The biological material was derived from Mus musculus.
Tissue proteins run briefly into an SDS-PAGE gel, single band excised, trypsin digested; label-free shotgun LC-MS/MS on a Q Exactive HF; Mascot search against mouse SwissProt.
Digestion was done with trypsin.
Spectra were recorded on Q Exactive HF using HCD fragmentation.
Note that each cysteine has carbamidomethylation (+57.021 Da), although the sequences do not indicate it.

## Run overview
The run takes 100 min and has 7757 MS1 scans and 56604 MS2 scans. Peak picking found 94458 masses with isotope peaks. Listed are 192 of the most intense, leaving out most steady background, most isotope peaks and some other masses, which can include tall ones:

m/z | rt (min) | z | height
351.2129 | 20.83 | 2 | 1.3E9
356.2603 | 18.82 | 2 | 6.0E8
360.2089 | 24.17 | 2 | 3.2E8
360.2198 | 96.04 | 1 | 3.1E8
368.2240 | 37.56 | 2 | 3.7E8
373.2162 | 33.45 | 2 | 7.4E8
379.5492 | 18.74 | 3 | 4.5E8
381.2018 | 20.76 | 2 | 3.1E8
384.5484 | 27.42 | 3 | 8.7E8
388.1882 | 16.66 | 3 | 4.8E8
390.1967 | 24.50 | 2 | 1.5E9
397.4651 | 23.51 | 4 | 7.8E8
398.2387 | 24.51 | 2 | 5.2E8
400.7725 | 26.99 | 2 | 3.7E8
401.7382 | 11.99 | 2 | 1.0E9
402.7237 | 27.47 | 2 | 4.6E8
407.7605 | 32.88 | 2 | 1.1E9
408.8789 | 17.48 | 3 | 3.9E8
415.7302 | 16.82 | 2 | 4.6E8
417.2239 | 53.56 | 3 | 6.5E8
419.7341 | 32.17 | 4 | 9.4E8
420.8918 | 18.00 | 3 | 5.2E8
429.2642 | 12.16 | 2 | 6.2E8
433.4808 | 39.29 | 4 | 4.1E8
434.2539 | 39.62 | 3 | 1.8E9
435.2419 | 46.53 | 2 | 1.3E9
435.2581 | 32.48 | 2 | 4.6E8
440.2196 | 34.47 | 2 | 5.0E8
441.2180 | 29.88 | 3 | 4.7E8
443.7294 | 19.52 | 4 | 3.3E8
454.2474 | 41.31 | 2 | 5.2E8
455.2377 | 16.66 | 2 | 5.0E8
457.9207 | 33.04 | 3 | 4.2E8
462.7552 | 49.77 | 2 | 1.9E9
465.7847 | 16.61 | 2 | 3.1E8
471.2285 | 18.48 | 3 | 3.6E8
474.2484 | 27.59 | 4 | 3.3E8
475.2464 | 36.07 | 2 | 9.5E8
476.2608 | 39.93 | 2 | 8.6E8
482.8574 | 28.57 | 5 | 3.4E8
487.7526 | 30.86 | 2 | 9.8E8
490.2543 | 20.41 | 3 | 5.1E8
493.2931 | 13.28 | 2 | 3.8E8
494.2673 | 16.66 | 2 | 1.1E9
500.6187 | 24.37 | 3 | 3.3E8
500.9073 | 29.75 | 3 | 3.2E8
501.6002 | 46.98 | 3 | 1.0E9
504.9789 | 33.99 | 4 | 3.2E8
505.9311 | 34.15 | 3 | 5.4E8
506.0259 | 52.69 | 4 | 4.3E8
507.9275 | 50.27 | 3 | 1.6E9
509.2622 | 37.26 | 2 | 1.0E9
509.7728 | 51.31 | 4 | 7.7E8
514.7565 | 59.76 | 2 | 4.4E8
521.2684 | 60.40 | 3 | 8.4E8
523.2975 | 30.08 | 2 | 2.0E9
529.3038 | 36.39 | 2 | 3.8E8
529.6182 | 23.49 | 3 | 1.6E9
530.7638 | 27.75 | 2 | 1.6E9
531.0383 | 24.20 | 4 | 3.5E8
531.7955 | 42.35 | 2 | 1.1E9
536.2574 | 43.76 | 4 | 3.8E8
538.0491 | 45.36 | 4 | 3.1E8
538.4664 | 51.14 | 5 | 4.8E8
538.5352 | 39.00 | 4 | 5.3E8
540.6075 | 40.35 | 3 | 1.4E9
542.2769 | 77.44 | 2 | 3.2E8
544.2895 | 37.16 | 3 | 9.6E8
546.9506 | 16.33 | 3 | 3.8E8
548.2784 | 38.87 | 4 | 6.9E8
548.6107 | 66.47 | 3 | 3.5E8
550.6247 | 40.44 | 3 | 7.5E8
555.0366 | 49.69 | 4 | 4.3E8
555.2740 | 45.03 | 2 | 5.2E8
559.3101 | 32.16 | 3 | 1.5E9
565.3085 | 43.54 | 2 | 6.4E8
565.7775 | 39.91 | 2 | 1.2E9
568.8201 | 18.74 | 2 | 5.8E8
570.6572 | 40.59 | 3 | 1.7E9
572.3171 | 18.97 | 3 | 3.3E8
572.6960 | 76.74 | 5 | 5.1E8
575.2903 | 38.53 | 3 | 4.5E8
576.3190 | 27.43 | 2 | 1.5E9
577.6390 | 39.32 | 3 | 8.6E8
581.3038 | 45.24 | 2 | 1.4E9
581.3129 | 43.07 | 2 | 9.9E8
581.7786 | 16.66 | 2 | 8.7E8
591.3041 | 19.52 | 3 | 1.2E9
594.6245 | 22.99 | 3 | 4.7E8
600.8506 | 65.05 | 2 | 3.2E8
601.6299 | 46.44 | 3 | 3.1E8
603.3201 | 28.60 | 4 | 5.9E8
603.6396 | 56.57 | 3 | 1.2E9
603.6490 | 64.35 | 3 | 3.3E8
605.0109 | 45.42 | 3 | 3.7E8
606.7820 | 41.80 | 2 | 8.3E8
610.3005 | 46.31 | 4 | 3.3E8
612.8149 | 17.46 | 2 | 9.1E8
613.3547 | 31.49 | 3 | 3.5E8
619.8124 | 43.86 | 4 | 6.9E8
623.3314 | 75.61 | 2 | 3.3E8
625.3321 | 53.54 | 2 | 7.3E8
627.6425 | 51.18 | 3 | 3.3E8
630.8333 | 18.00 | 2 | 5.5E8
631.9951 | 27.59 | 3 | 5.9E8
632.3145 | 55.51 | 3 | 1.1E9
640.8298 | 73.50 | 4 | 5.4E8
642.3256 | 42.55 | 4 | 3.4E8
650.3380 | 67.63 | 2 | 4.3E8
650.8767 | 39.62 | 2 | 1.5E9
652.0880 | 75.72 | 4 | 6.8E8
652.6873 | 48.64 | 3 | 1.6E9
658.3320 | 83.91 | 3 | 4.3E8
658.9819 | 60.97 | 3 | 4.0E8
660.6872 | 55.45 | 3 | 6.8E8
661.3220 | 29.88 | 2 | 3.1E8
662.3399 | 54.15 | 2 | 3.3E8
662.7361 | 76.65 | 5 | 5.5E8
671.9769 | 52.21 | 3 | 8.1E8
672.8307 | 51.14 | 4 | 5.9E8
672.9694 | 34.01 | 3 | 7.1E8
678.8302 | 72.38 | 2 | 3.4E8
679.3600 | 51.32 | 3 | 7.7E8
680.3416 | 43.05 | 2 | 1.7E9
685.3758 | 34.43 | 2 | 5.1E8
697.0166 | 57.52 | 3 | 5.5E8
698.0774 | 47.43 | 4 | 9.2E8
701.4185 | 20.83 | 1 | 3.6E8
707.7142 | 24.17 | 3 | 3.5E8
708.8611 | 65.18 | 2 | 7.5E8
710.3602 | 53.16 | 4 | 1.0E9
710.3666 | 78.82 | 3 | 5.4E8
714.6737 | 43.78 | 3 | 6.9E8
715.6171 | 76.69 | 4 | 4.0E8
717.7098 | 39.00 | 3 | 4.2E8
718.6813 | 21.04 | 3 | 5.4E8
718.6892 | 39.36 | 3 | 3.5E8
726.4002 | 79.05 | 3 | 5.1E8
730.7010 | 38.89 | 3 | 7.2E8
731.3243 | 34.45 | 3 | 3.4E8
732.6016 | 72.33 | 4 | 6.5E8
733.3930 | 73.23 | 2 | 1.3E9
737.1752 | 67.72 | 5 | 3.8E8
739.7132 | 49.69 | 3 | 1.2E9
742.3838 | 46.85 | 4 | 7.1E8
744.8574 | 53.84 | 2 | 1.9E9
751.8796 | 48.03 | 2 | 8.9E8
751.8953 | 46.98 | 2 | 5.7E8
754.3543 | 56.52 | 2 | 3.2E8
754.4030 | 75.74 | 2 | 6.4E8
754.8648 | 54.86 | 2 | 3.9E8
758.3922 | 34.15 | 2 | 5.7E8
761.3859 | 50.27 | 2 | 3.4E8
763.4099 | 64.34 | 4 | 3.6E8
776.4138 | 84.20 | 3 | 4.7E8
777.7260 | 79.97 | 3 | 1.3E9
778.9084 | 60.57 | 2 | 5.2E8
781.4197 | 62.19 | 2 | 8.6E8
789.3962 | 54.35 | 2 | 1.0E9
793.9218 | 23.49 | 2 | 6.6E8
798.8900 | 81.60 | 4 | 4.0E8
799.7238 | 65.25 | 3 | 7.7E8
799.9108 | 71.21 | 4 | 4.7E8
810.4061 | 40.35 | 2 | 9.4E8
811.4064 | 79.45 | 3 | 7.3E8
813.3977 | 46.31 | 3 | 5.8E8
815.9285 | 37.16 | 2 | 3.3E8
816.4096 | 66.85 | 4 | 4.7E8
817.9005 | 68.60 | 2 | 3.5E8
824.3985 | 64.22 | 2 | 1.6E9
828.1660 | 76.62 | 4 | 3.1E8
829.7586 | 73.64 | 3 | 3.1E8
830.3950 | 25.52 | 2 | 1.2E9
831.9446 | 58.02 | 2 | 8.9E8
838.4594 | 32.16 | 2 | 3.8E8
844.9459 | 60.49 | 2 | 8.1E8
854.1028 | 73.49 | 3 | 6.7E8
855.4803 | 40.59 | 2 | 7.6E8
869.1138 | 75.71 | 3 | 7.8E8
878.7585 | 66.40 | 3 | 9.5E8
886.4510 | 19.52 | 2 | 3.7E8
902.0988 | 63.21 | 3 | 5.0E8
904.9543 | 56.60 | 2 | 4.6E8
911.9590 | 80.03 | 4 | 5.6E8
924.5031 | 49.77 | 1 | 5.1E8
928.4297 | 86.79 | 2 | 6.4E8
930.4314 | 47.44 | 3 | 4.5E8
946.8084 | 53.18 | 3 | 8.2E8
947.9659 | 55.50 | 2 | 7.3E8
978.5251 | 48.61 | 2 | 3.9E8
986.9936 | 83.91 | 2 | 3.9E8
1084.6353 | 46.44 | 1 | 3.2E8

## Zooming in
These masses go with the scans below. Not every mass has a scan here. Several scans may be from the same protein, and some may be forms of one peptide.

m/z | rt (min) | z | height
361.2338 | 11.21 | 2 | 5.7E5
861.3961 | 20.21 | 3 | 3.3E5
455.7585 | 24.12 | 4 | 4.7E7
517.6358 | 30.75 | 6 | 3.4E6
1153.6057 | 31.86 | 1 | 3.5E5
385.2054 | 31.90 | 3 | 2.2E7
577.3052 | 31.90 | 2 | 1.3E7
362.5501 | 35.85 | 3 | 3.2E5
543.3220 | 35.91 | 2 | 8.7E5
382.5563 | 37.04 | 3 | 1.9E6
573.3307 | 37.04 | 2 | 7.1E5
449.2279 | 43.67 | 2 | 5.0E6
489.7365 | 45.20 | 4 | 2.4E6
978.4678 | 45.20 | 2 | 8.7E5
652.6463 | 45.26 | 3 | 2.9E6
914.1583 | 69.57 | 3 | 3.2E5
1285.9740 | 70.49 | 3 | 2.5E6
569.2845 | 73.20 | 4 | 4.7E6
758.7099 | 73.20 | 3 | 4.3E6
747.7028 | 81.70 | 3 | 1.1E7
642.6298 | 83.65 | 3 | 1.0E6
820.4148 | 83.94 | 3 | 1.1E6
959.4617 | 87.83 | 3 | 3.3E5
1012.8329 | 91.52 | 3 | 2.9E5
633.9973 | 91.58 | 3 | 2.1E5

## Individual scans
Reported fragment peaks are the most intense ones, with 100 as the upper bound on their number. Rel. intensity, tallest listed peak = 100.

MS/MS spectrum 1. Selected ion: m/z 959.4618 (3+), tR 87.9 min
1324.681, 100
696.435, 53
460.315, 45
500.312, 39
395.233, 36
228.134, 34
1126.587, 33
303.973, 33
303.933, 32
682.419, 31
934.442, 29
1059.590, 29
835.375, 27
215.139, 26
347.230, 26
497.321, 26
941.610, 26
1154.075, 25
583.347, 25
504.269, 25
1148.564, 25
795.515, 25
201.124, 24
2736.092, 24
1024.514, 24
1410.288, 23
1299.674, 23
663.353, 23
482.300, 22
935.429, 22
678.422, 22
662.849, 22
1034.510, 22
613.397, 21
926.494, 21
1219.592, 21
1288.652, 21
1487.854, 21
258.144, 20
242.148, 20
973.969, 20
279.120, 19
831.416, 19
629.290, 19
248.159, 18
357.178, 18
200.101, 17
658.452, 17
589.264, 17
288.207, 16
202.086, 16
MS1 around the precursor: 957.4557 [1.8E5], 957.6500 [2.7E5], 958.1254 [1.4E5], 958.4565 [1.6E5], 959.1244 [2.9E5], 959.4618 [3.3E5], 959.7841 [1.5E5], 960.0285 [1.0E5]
Ions assigned:
248.16: y2
395.23: y3
662.85: y11^2
663.35: y11^2 isotope
835.38: b7
934.44: b8
1126.59: y9
1324.68: y11
Proposed peptide: YGDWVDVVIDDCLPTYNNQLVFTK via the M+2 peak
Reliability: 90%

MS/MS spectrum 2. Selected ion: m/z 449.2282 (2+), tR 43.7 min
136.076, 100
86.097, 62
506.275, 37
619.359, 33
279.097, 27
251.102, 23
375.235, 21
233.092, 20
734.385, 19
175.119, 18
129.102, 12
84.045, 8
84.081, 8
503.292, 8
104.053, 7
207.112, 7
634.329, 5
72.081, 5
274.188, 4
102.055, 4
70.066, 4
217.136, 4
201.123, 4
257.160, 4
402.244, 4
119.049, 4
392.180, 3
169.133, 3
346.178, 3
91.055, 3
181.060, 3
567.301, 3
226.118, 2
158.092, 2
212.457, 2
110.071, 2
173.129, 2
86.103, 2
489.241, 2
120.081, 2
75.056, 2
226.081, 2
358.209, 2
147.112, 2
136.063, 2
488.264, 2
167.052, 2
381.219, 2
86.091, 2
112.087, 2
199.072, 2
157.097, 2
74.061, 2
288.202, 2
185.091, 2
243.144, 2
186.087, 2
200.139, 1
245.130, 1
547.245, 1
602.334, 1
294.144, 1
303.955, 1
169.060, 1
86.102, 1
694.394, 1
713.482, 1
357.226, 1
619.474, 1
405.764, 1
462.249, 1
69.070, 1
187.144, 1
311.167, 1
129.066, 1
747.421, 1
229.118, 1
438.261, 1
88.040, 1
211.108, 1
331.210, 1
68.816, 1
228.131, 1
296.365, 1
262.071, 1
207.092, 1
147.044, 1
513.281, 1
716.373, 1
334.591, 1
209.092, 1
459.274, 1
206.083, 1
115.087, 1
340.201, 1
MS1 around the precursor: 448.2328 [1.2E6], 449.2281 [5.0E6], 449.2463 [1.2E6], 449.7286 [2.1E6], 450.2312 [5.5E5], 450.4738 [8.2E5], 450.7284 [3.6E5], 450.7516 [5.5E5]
Ions assigned:
72.08: immonium V
74.06: immonium T
86.10: immonium L/I
88.04: immonium D
104.05: immonium M
112.09: immonium R-17
136.08: immonium Y
158.09: y1-17
173.13: TV-28 internal
175.12: y1
201.12: TV internal
229.12: DI internal
245.13: y4-17^2
251.10: a2
257.16: y2-17
274.19: y2
279.10: b2
346.18: IMT internal
357.23: y3-18
358.21: y3-17
375.24: y3
392.18: b3
488.26: y4-18
506.28: y4
602.33: y5-17
619.36: y5
716.37: y6-18
734.39: y6
Proposed peptide: YDIMTVR
Reliability: 99%

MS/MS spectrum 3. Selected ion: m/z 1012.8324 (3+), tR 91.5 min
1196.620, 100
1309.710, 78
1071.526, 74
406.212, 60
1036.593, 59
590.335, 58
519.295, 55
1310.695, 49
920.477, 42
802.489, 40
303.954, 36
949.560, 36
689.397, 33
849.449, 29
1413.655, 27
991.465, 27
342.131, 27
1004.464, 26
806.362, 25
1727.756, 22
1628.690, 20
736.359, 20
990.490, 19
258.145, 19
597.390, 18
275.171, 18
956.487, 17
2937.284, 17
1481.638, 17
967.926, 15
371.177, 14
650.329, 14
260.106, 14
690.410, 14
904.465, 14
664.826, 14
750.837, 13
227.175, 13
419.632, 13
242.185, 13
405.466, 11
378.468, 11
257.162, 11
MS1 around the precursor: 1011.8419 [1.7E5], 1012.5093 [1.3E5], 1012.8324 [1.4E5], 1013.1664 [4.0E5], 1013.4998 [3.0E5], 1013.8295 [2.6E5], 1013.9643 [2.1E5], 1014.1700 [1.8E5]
Ions assigned:
227.18: LL internal
242.19: b2
257.16: y2-18
258.15: y2-17
260.11: MQ internal
275.17: y2
342.13: DPE internal
406.21: y3
519.30: y4
590.34: y5
597.39: b5
689.40: y6
802.49: y7
806.36: b14-17^2
949.56: y8
956.49: b8
1036.59: y9
1071.53: b9
1196.62: y10
1309.71: y11
1481.64: b13-18
1628.69: b14
1727.76: b15
Proposed peptide: LKLLEEDDDPEDSEVICSFLVALMQK
Reliability: 99%

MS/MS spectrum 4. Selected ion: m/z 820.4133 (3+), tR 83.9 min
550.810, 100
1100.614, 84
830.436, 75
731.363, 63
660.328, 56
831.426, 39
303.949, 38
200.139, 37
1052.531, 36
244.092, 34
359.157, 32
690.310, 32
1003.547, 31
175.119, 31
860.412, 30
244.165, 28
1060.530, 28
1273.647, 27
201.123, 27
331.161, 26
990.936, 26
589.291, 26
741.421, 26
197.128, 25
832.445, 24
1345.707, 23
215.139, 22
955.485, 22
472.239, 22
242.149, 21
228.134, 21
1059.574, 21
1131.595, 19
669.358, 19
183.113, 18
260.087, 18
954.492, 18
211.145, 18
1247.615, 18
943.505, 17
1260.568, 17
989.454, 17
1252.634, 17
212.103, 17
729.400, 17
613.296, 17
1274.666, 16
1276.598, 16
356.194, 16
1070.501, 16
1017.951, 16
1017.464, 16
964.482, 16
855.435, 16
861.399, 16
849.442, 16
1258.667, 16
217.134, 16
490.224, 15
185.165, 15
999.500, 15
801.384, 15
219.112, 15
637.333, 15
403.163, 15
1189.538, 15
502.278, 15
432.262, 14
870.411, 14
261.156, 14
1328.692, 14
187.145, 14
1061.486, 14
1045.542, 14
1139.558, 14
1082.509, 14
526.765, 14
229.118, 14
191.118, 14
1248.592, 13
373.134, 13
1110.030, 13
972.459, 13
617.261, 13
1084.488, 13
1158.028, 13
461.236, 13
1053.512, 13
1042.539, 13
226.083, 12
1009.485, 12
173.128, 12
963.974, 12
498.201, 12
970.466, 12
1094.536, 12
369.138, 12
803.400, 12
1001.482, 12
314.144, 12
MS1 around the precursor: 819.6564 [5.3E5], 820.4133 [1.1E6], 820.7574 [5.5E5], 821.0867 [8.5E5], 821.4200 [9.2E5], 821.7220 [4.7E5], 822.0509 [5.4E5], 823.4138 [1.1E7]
Ions assigned: nothing assigned
Proposed peptide: none found

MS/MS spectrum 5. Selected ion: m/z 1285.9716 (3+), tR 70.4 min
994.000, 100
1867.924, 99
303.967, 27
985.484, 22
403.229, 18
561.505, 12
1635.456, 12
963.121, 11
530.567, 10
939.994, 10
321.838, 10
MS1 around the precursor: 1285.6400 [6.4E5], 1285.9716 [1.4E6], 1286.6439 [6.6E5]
Ions assigned:
985.48: b17-17^2
994.00: b17^2
1867.92: y15
Proposed peptide: TVEDLVKDHLM[+15.9949]YLDAVQEFADWLHSAKEELHR via the M+2 peak
Reliability: 50%
Other candidates: TVEDLVKDHLMYLDAVQEFADW[+15.9949]LHSAKEELHR via the M+2 peak 5%; anything else 45%

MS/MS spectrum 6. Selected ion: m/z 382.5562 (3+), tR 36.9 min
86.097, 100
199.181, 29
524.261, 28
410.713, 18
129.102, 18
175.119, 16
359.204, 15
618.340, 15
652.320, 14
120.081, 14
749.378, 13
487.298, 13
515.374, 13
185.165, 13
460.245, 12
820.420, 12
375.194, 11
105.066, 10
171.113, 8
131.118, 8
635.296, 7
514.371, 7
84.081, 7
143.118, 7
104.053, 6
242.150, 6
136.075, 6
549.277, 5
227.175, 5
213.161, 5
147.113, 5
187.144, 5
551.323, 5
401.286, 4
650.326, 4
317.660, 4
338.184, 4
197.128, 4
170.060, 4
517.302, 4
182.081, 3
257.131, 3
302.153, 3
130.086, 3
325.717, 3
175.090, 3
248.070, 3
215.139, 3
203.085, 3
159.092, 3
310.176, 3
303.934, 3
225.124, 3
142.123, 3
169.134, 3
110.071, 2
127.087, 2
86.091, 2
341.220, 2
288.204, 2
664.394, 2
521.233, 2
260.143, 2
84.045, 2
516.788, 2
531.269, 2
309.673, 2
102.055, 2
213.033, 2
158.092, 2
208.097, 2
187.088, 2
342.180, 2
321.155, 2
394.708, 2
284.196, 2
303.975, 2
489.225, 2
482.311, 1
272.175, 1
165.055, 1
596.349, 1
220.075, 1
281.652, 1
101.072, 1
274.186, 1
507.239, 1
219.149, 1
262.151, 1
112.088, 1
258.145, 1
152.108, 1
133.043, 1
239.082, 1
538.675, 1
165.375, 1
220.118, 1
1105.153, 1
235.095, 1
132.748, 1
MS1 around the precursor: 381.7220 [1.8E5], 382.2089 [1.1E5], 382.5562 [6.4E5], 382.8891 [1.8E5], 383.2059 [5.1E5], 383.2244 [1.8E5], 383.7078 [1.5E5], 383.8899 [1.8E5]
Ions assigned:
84.08: immonium K-17
86.10: immonium L/I
104.05: immonium M
112.09: immonium R-17
143.12: VA-28 internal
158.09: y1-17
171.11: VA internal
175.09: AM-28 internal
175.12: y1
185.17: IV-28 internal
199.18: a2
203.09: AM internal
213.16: IV internal
227.18: b2
260.14: MK internal
262.15: y2
284.20: IVA internal
302.15: VAM internal
309.67: y5^2
342.18: y3-17
359.20: y3
375.19: y6^2
410.71: y7^2
460.25: y8^2
487.30: y4
516.79: y9^2
618.34: y5
749.38: y6
820.42: y7
Proposed peptide: LIVAMMKPSR
Reliability: 99%

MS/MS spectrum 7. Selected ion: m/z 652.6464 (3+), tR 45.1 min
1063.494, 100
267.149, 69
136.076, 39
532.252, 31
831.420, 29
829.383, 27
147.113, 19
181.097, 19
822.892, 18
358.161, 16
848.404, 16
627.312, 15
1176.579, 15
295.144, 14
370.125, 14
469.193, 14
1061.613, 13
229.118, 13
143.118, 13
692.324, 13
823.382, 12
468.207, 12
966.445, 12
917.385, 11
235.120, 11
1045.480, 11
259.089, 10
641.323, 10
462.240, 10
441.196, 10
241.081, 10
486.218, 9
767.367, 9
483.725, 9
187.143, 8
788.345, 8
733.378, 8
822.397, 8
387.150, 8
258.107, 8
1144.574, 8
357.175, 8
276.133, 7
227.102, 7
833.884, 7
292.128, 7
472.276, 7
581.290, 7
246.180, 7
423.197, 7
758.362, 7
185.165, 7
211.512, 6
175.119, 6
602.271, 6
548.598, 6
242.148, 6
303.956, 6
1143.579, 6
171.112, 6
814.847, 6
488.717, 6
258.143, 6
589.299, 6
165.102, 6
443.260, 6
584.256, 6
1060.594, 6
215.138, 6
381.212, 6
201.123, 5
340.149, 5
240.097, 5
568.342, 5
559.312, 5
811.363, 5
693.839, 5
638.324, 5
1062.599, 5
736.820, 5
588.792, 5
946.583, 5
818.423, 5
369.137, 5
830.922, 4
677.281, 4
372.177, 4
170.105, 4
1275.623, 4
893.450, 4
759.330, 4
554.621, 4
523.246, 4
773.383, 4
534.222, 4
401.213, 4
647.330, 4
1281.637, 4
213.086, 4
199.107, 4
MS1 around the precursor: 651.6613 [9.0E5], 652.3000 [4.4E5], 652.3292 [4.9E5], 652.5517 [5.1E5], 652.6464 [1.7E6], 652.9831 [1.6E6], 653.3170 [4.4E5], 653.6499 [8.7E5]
Ions assigned:
147.11: y1
201.12: EV-28 internal
229.12: EV internal
235.12: PH internal
240.10: QE-18 internal
258.11: QE internal
258.14: y2-18
267.15: a2
276.13: FQ internal
295.14: b2
340.15: EEV-18 internal
358.16: EEV internal
372.18: PHH internal
387.15: QEE internal
423.20: b3
462.24: y3
483.73: y7^2
486.22: QEEV internal
523.25: y8-18^2
532.25: y8^2
534.22: FQEE internal
588.79: y9^2
589.30: y9^2 isotope
602.27: PHHTE internal
638.32: y10^2
692.32: y5
693.84: y11-18^2
758.36: y12-18^2
767.37: y12^2
788.35: PHHTEW internal
811.36: y6-18
822.40: y13-18^2
822.89: y13-17^2
829.38: y6
893.45: b7
966.45: y7
1045.48: y8-18
1063.49: y8
1176.58: y9
Proposed peptide: FFQEEVIPHHTEWEK
Reliability: 99%

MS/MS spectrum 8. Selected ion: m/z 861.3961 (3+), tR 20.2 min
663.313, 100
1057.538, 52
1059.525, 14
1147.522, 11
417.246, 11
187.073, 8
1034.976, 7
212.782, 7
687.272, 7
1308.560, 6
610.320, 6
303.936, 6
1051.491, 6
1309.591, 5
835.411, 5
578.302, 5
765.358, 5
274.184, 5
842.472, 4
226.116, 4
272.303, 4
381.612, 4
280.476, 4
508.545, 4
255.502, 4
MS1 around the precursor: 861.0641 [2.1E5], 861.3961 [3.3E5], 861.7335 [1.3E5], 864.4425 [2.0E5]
Ions assigned:
187.07: b2
578.30: y4
765.36: y19^3
835.41: y6
1034.98: y17^2
1051.49: y8
1057.54: b10
1147.52: y19^2
1308.56: y10
Proposed peptide: GETPQPRPGHTDQESEEQQQFR via the M+1 peak
Reliability: 90%

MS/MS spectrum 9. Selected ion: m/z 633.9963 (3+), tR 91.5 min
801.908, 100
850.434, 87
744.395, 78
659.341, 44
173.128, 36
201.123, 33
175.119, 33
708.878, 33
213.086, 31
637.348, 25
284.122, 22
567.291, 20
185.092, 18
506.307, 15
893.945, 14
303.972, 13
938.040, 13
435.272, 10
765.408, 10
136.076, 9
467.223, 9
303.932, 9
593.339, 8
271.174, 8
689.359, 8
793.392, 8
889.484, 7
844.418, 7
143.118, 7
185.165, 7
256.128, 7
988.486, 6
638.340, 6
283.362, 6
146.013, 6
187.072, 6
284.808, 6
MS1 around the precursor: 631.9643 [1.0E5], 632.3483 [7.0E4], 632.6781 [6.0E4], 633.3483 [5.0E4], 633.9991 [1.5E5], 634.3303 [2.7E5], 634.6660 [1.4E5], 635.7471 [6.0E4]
Ions assigned: nothing assigned
Proposed peptide: not identified

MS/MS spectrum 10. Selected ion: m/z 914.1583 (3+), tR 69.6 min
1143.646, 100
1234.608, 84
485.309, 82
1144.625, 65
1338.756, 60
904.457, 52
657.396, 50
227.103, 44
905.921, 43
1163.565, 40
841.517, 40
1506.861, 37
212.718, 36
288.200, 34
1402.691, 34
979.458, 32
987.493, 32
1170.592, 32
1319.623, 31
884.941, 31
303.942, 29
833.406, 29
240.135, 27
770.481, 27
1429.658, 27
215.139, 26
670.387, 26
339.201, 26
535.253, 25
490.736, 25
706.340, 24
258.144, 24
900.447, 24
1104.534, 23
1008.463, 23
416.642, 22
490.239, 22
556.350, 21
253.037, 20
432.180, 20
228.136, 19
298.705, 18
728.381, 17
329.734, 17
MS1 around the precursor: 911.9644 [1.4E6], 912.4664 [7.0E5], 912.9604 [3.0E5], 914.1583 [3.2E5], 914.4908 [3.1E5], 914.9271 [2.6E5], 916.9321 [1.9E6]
Ions assigned:
215.14: IT internal
227.10: PE internal
228.14: b5^2
240.14: AAP internal
258.14: y2-17
339.20: PIQ internal
485.31: y4
490.24: b9^2
490.74: b9^2 isotope
556.35: y5
657.40: y6
770.48: y7
841.52: y8
884.94: b18-18^2
979.46: b9
1163.57: b11
1170.59: y23-17^2
1234.61: b12
1338.76: y13
1402.69: b14
1506.86: y15
Proposed peptide: KGPTAFTEM[+15.9949]LAAPAPESALAITAPIQK
Reliability: 90%

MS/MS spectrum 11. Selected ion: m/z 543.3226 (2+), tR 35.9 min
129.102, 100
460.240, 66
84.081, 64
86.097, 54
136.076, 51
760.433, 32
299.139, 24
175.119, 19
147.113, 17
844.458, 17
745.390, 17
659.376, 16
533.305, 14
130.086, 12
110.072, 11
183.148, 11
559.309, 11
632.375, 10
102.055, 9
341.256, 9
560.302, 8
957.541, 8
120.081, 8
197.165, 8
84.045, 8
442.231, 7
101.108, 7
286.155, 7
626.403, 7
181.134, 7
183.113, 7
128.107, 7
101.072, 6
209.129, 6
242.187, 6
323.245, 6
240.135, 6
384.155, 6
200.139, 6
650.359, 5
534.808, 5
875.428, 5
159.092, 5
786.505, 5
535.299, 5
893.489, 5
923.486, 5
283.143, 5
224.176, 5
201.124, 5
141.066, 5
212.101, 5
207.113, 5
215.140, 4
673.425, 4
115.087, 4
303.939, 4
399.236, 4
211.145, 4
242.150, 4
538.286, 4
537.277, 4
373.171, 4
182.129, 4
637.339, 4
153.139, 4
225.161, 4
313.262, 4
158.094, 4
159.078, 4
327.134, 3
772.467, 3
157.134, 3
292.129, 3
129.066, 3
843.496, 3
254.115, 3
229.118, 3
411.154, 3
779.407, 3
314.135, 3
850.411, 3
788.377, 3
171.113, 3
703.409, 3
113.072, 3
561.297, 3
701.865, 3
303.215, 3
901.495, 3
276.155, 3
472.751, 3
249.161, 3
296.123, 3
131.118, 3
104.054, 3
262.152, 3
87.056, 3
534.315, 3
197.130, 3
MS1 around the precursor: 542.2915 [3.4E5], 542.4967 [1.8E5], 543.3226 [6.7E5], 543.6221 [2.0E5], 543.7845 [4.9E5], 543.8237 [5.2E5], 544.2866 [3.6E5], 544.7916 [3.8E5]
Ions assigned:
84.05: immonium E-18
84.08: immonium K-17
86.10: immonium L/I
101.11: a1
102.06: immonium E
129.10: y1-18
130.09: y1-17
147.11: y1
159.09: immonium W
224.18: b2-18
225.16: b2-17
242.19: b2
276.16: y2
296.12: PSE-18 internal
313.26: a3
314.14: PSE internal
323.25: b3-18
341.26: b3
399.24: LVW internal
442.23: y4-18
460.24: y4
534.32: parent-18^2
534.81: parent-17^2
559.31: y5
626.40: b5
745.39: y6
844.46: y7
957.54: y8
Proposed peptide: KLVWVPSEK
Reliability: 99%
Probable second peptide in the scan: YYGAVGSTLR (2+), giving y1 175.12, b2 327.13, b3 384.16, y5 533.31, y6 632.38, y7 703.41, y8 760.43

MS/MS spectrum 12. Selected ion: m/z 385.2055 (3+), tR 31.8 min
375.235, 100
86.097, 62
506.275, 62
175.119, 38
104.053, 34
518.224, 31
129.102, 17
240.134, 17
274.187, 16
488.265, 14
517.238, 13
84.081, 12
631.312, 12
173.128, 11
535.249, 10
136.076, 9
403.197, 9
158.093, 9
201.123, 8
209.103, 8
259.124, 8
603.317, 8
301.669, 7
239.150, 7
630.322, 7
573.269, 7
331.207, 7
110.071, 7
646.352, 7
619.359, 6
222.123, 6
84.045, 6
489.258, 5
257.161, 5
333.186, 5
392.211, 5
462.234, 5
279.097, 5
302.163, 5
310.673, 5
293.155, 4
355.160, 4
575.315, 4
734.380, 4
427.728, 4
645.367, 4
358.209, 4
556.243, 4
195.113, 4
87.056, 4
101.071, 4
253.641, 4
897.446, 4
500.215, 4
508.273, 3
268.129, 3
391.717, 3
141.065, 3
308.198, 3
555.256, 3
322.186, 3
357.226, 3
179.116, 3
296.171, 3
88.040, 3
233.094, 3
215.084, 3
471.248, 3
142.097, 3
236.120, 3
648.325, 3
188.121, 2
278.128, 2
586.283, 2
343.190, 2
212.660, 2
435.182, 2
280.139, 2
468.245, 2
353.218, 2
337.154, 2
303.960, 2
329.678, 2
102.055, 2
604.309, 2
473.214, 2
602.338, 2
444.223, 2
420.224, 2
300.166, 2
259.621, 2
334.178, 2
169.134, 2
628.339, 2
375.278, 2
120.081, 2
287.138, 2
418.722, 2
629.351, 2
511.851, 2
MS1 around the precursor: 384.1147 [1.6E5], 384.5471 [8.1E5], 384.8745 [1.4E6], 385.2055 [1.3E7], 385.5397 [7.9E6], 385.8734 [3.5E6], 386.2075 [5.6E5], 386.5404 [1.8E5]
Against scan 2, the neutral mass is about 256.15 Da heavier. Recurring here: that scan's y1, y2, y3, y4, y5 and y6. Shifted by that mass: scan 2's b2 to 535.25 (b4 here).
Ions assigned:
84.05: immonium Q-17
84.08: immonium K-17
86.10: immonium L/I
88.04: immonium D
101.07: a1
104.05: immonium M
120.08: b2-18^2
136.08: immonium Y
158.09: y1-17
173.13: TV-28 internal
175.12: y1
179.12: y3-18^2
188.12: y3^2
201.12: TV internal
215.08: MT-18 internal
233.09: MT internal
239.15: b2-18
240.13: b2-17
253.64: y4^2
257.16: b2
259.12: b4-18^2
268.13: b4^2
274.19: y2
279.10: YD internal
301.67: y5-17^2
357.23: y3-18
358.21: y3-17
375.24: y3
403.20: b3-17
420.22: b3
488.27: y4-18
506.28: y4
517.24: b4-18
518.22: b4-17
535.25: b4
602.34: y5-17
619.36: y5
630.32: b5-18
631.31: b5-17
734.38: y6
897.45: y7
Proposed peptide: QKYDIMTVR
Reliability: 99%

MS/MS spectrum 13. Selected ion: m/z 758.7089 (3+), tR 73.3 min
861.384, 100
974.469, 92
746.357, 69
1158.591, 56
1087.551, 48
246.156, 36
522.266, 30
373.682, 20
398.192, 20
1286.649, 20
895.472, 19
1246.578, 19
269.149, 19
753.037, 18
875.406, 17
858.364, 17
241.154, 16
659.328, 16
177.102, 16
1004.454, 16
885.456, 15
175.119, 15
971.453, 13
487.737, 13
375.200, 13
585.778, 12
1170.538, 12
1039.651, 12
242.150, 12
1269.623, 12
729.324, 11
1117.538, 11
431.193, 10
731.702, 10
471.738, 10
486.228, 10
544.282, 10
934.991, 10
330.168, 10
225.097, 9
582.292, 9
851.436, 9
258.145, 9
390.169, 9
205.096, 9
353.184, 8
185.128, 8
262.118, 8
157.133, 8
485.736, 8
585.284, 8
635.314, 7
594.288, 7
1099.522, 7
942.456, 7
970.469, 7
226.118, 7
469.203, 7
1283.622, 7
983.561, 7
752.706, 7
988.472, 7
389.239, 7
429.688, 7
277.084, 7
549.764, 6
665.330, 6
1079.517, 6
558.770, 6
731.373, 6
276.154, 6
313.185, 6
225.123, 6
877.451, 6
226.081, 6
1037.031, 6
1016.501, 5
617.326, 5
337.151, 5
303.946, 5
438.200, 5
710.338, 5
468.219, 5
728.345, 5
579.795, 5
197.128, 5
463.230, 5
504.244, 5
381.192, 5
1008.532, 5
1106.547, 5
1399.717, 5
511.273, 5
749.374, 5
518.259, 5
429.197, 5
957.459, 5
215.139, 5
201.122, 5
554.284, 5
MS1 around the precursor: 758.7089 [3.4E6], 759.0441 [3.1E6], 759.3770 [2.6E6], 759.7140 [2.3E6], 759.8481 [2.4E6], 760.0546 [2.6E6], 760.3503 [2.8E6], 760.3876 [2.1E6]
Ions assigned:
157.13: AL-28 internal
175.12: y1
177.10: b3-18^2
185.13: AL internal
225.10: b2-18
226.08: b2-17
242.15: LQ internal
246.16: y2
277.08: M[+15.9949]E internal
313.19: LQA internal
330.17: y5^2
373.68: b6^2
375.20: y3
390.17: LM[+15.9949]E internal
429.20: b7-18^2
429.69: b7-17^2
431.19: y7^2
438.20: b7^2
468.22: b4-18
469.20: b4-17
485.74: b8-18^2
486.23: b4
487.74: y8^2
504.24: KDLM[+15.9949] internal
522.27: y4
544.28: y9^2
549.76: b9-18^2
558.77: b9^2
579.80: y10^2
582.29: b5-17
585.28: b10-18^2
585.78: b10-17^2
594.29: b10^2
635.31: y11-17^2
659.33: y5
728.35: b6-18
729.32: b6-17
746.36: b6
752.71: parent-18^3
753.04: parent-17^3
858.36: b7-17
861.38: y7
875.41: b7
957.46: y8-17
970.47: b8-18
971.45: b8-17
974.47: y8
988.47: b8
1016.50: y17^2
1087.55: y9
1099.52: b9-17
1158.59: y10
1170.54: b10-17
1269.62: y11-17
1283.62: b11-17
1286.65: y11
1399.72: y12
Proposed peptide: QNKDLM[+15.9949]ELQALIDSHFEAR
Reliability: 99%

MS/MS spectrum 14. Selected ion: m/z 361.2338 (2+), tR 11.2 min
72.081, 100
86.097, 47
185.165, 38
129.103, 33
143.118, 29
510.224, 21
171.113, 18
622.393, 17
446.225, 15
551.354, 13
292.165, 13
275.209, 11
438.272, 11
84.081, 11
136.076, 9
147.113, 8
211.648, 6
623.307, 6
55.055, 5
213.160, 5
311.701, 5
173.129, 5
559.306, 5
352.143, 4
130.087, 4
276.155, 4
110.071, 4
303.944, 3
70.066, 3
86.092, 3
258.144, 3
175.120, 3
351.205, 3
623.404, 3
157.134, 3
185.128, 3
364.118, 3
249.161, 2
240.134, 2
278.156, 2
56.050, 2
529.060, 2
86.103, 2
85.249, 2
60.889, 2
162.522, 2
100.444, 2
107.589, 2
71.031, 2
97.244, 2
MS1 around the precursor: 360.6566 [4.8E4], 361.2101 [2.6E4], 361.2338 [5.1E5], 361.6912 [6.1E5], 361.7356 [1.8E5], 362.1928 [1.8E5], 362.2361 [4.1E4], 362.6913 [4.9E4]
Ions assigned: nothing assigned
Proposed peptide: no peptide assigned

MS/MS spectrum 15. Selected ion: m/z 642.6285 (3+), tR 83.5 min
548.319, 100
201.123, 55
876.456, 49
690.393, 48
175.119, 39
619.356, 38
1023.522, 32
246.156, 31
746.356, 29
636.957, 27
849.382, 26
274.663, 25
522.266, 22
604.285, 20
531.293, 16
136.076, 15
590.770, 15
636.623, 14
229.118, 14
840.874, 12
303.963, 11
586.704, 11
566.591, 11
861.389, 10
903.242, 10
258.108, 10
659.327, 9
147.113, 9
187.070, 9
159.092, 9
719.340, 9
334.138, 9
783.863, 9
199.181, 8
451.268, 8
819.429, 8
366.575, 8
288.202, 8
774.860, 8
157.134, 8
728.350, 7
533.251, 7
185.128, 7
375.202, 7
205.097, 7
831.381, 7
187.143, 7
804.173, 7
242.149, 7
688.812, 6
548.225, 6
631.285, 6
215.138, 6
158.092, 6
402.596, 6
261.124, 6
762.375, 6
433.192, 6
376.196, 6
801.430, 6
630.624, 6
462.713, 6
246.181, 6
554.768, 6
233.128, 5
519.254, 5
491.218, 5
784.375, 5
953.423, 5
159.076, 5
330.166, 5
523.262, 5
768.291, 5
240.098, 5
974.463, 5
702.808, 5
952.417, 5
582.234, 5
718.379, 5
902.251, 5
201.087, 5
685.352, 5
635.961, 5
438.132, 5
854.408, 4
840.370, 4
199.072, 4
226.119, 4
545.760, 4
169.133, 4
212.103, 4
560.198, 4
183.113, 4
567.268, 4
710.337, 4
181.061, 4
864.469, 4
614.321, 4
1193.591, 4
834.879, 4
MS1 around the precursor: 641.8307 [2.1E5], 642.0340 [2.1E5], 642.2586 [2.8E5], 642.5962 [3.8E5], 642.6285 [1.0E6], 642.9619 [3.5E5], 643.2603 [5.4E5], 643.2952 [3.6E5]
Compared with scan 13, this peptide measures about 348.24 Da lighter. Recurring here: scan 13's y1, y2, y3, y4, y5, y5^2, y7 and y8.
Ions assigned:
158.09: y1-17
175.12: y1
201.12: a2
229.12: b2
246.16: y2
330.17: y5^2
375.20: y3
522.27: y4
566.59: y14^3
604.29: y15^3
636.62: parent-18^3
636.96: parent-17^3
659.33: y5
702.81: b12^2
728.35: y6-18
746.36: y6
768.29: b6
774.86: y13-18^2
783.86: y13^2
840.37: y14-18^2
840.87: b14^2
849.38: y14^2
861.39: y7
952.42: b8
953.42: b8 isotope
974.46: y8
Proposed peptide: DLMELQALIDSHFEAR with a calcium ion in place of two protons (+37.947 Da); the site is not settled
Reliability: 90%

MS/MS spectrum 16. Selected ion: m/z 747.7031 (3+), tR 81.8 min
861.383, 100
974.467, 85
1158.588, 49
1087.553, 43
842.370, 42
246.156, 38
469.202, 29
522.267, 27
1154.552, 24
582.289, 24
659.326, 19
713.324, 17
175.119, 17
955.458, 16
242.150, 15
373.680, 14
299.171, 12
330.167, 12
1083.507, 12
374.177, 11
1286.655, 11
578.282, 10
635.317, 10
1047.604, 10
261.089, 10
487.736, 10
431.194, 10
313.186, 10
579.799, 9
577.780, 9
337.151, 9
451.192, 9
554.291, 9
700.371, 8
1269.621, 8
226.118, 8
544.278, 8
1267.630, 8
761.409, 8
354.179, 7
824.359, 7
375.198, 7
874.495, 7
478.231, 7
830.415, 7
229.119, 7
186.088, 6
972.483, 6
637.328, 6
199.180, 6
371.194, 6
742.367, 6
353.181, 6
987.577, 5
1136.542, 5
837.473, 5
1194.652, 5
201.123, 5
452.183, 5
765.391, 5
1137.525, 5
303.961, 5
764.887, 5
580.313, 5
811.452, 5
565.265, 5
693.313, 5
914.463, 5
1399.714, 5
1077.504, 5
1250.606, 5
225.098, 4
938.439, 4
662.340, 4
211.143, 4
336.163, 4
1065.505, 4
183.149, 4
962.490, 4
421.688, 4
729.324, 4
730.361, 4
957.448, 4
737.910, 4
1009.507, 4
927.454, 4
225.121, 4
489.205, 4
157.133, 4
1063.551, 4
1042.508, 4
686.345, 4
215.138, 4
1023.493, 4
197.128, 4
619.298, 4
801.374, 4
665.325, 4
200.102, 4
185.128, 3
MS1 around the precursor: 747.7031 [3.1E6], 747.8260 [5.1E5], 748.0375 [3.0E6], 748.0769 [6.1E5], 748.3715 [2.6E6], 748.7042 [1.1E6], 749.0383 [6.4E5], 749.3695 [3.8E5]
Compared with scan 13, the neutral mass is about 33.02 Da lighter. The peaks in common include that scan's y8, y8^2, y9, y9^2, y10, y10^2, y11 and y12. Shifted by that mass, divided by the ion's charge: that scan's b6 to 713.32, b7 to 842.37, b7^2 to 421.69, b8 to 955.46, b10^2 to 577.78.
Ions assigned:
157.13: AL-28 internal
175.12: y1
185.13: AL internal
200.10: QA internal
201.12: DL-28 internal
225.10: SH internal
229.12: DL internal
242.15: LQ internal
246.16: y2
261.09: ME internal
313.19: LQA internal
330.17: y5^2
336.16: b3-18
337.15: b3-17
353.18: ELQ-18 internal
354.18: b3
371.19: ELQ internal
373.68: y6^2
375.20: y3
421.69: b7^2
431.19: y7^2
451.19: b4-18
452.18: b4-17
469.20: b4
478.23: b8^2
487.74: y8^2
489.21: DLME internal
522.27: y4
544.28: y9^2
554.29: a5
565.27: b5-17
577.78: b10^2
578.28: b10^2 isotope
579.80: y10^2
582.29: b5
635.32: y11-17^2
659.33: y5
700.37: y12^2
713.32: b6
729.32: y6-17
764.89: y13^2
765.39: y13^2 isotope
824.36: b7-18
830.42: y14^2
842.37: b7
861.38: y7
927.45: a8
938.44: b8-17
955.46: b8
957.45: y8-17
974.47: y8
1065.51: b9-18
1083.51: b9
1087.55: y9
1136.54: b10-18
1137.53: b10-17
1154.55: b10
1158.59: y10
1250.61: b11-17
1267.63: b11
1269.62: y11-17
1286.66: y11
1399.71: y12
Proposed peptide: [-17.0265]-QNKDLMELQALIDSHFEAR
Reliability: 99%

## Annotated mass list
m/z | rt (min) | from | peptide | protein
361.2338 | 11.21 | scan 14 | unknown | -
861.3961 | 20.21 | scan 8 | GETPQPRPGHTDQESEEQQQFR via the M+1 peak | Capn3
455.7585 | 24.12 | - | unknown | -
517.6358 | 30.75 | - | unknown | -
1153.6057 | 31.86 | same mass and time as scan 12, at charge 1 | QKYDIMTVR | a variant or close relative of Tnnt3
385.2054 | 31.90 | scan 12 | QKYDIMTVR | a variant or close relative of Tnnt3
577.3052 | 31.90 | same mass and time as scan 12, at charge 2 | QKYDIMTVR | a variant or close relative of Tnnt3
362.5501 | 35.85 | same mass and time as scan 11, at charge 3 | KLVWVPSEK | Myh11
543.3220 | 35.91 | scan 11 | KLVWVPSEK | Myh11
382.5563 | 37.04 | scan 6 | LIVAMMKPSR | Anxa5
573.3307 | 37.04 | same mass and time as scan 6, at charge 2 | LIVAMMKPSR | Anxa5
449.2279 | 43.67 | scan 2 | YDIMTVR | a variant or close relative of Tnnt3
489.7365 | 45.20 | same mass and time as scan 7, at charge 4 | FFQEEVIPHHTEWEK | Acadl
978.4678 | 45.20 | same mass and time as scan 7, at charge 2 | FFQEEVIPHHTEWEK | Acadl
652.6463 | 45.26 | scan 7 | FFQEEVIPHHTEWEK | Acadl
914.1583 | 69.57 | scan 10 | KGPTAFTEM[+15.9949]LAAPAPESALAITAPIQK | Naca
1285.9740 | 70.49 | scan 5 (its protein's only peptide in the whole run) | TVEDLVKDHLM[+15.9949]YLDAVQEFADWLHSAKEELHR via the M+2 peak (only a guess) | Syne1, if the peptide is right (rests on one peptide)
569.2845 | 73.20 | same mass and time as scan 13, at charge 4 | QNKDLM[+15.9949]ELQALIDSHFEAR | Tnnt3
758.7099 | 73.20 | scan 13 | QNKDLM[+15.9949]ELQALIDSHFEAR | Tnnt3
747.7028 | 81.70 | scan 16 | [-17.0265]-QNKDLMELQALIDSHFEAR | Tnnt3
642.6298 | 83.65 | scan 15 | DLMELQALIDSHFEAR + a calcium ion in place of two protons (+37.947 Da) (site open) | Tnnt3
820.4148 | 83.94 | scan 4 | unknown | -
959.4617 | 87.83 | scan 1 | YGDWVDVVIDDCLPTYNNQLVFTK via the M+2 peak | Capn3
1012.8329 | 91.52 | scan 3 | LKLLEEDDDPEDSEVICSFLVALMQK | Capn3
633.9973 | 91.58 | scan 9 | unknown | -

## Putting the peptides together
- Scans 1, 3 and 8: 3 peptides of Calpain-3 (Capn3, Q64691). These scans cover residues 170-193, 462-487 and 634-655 of its 821 residues.
- Scans 2, 12, 13, 15 and 16: 4 peptides of Troponin T, fast skeletal muscle (Tnnt3, Q9QZ47) or of its close relatives.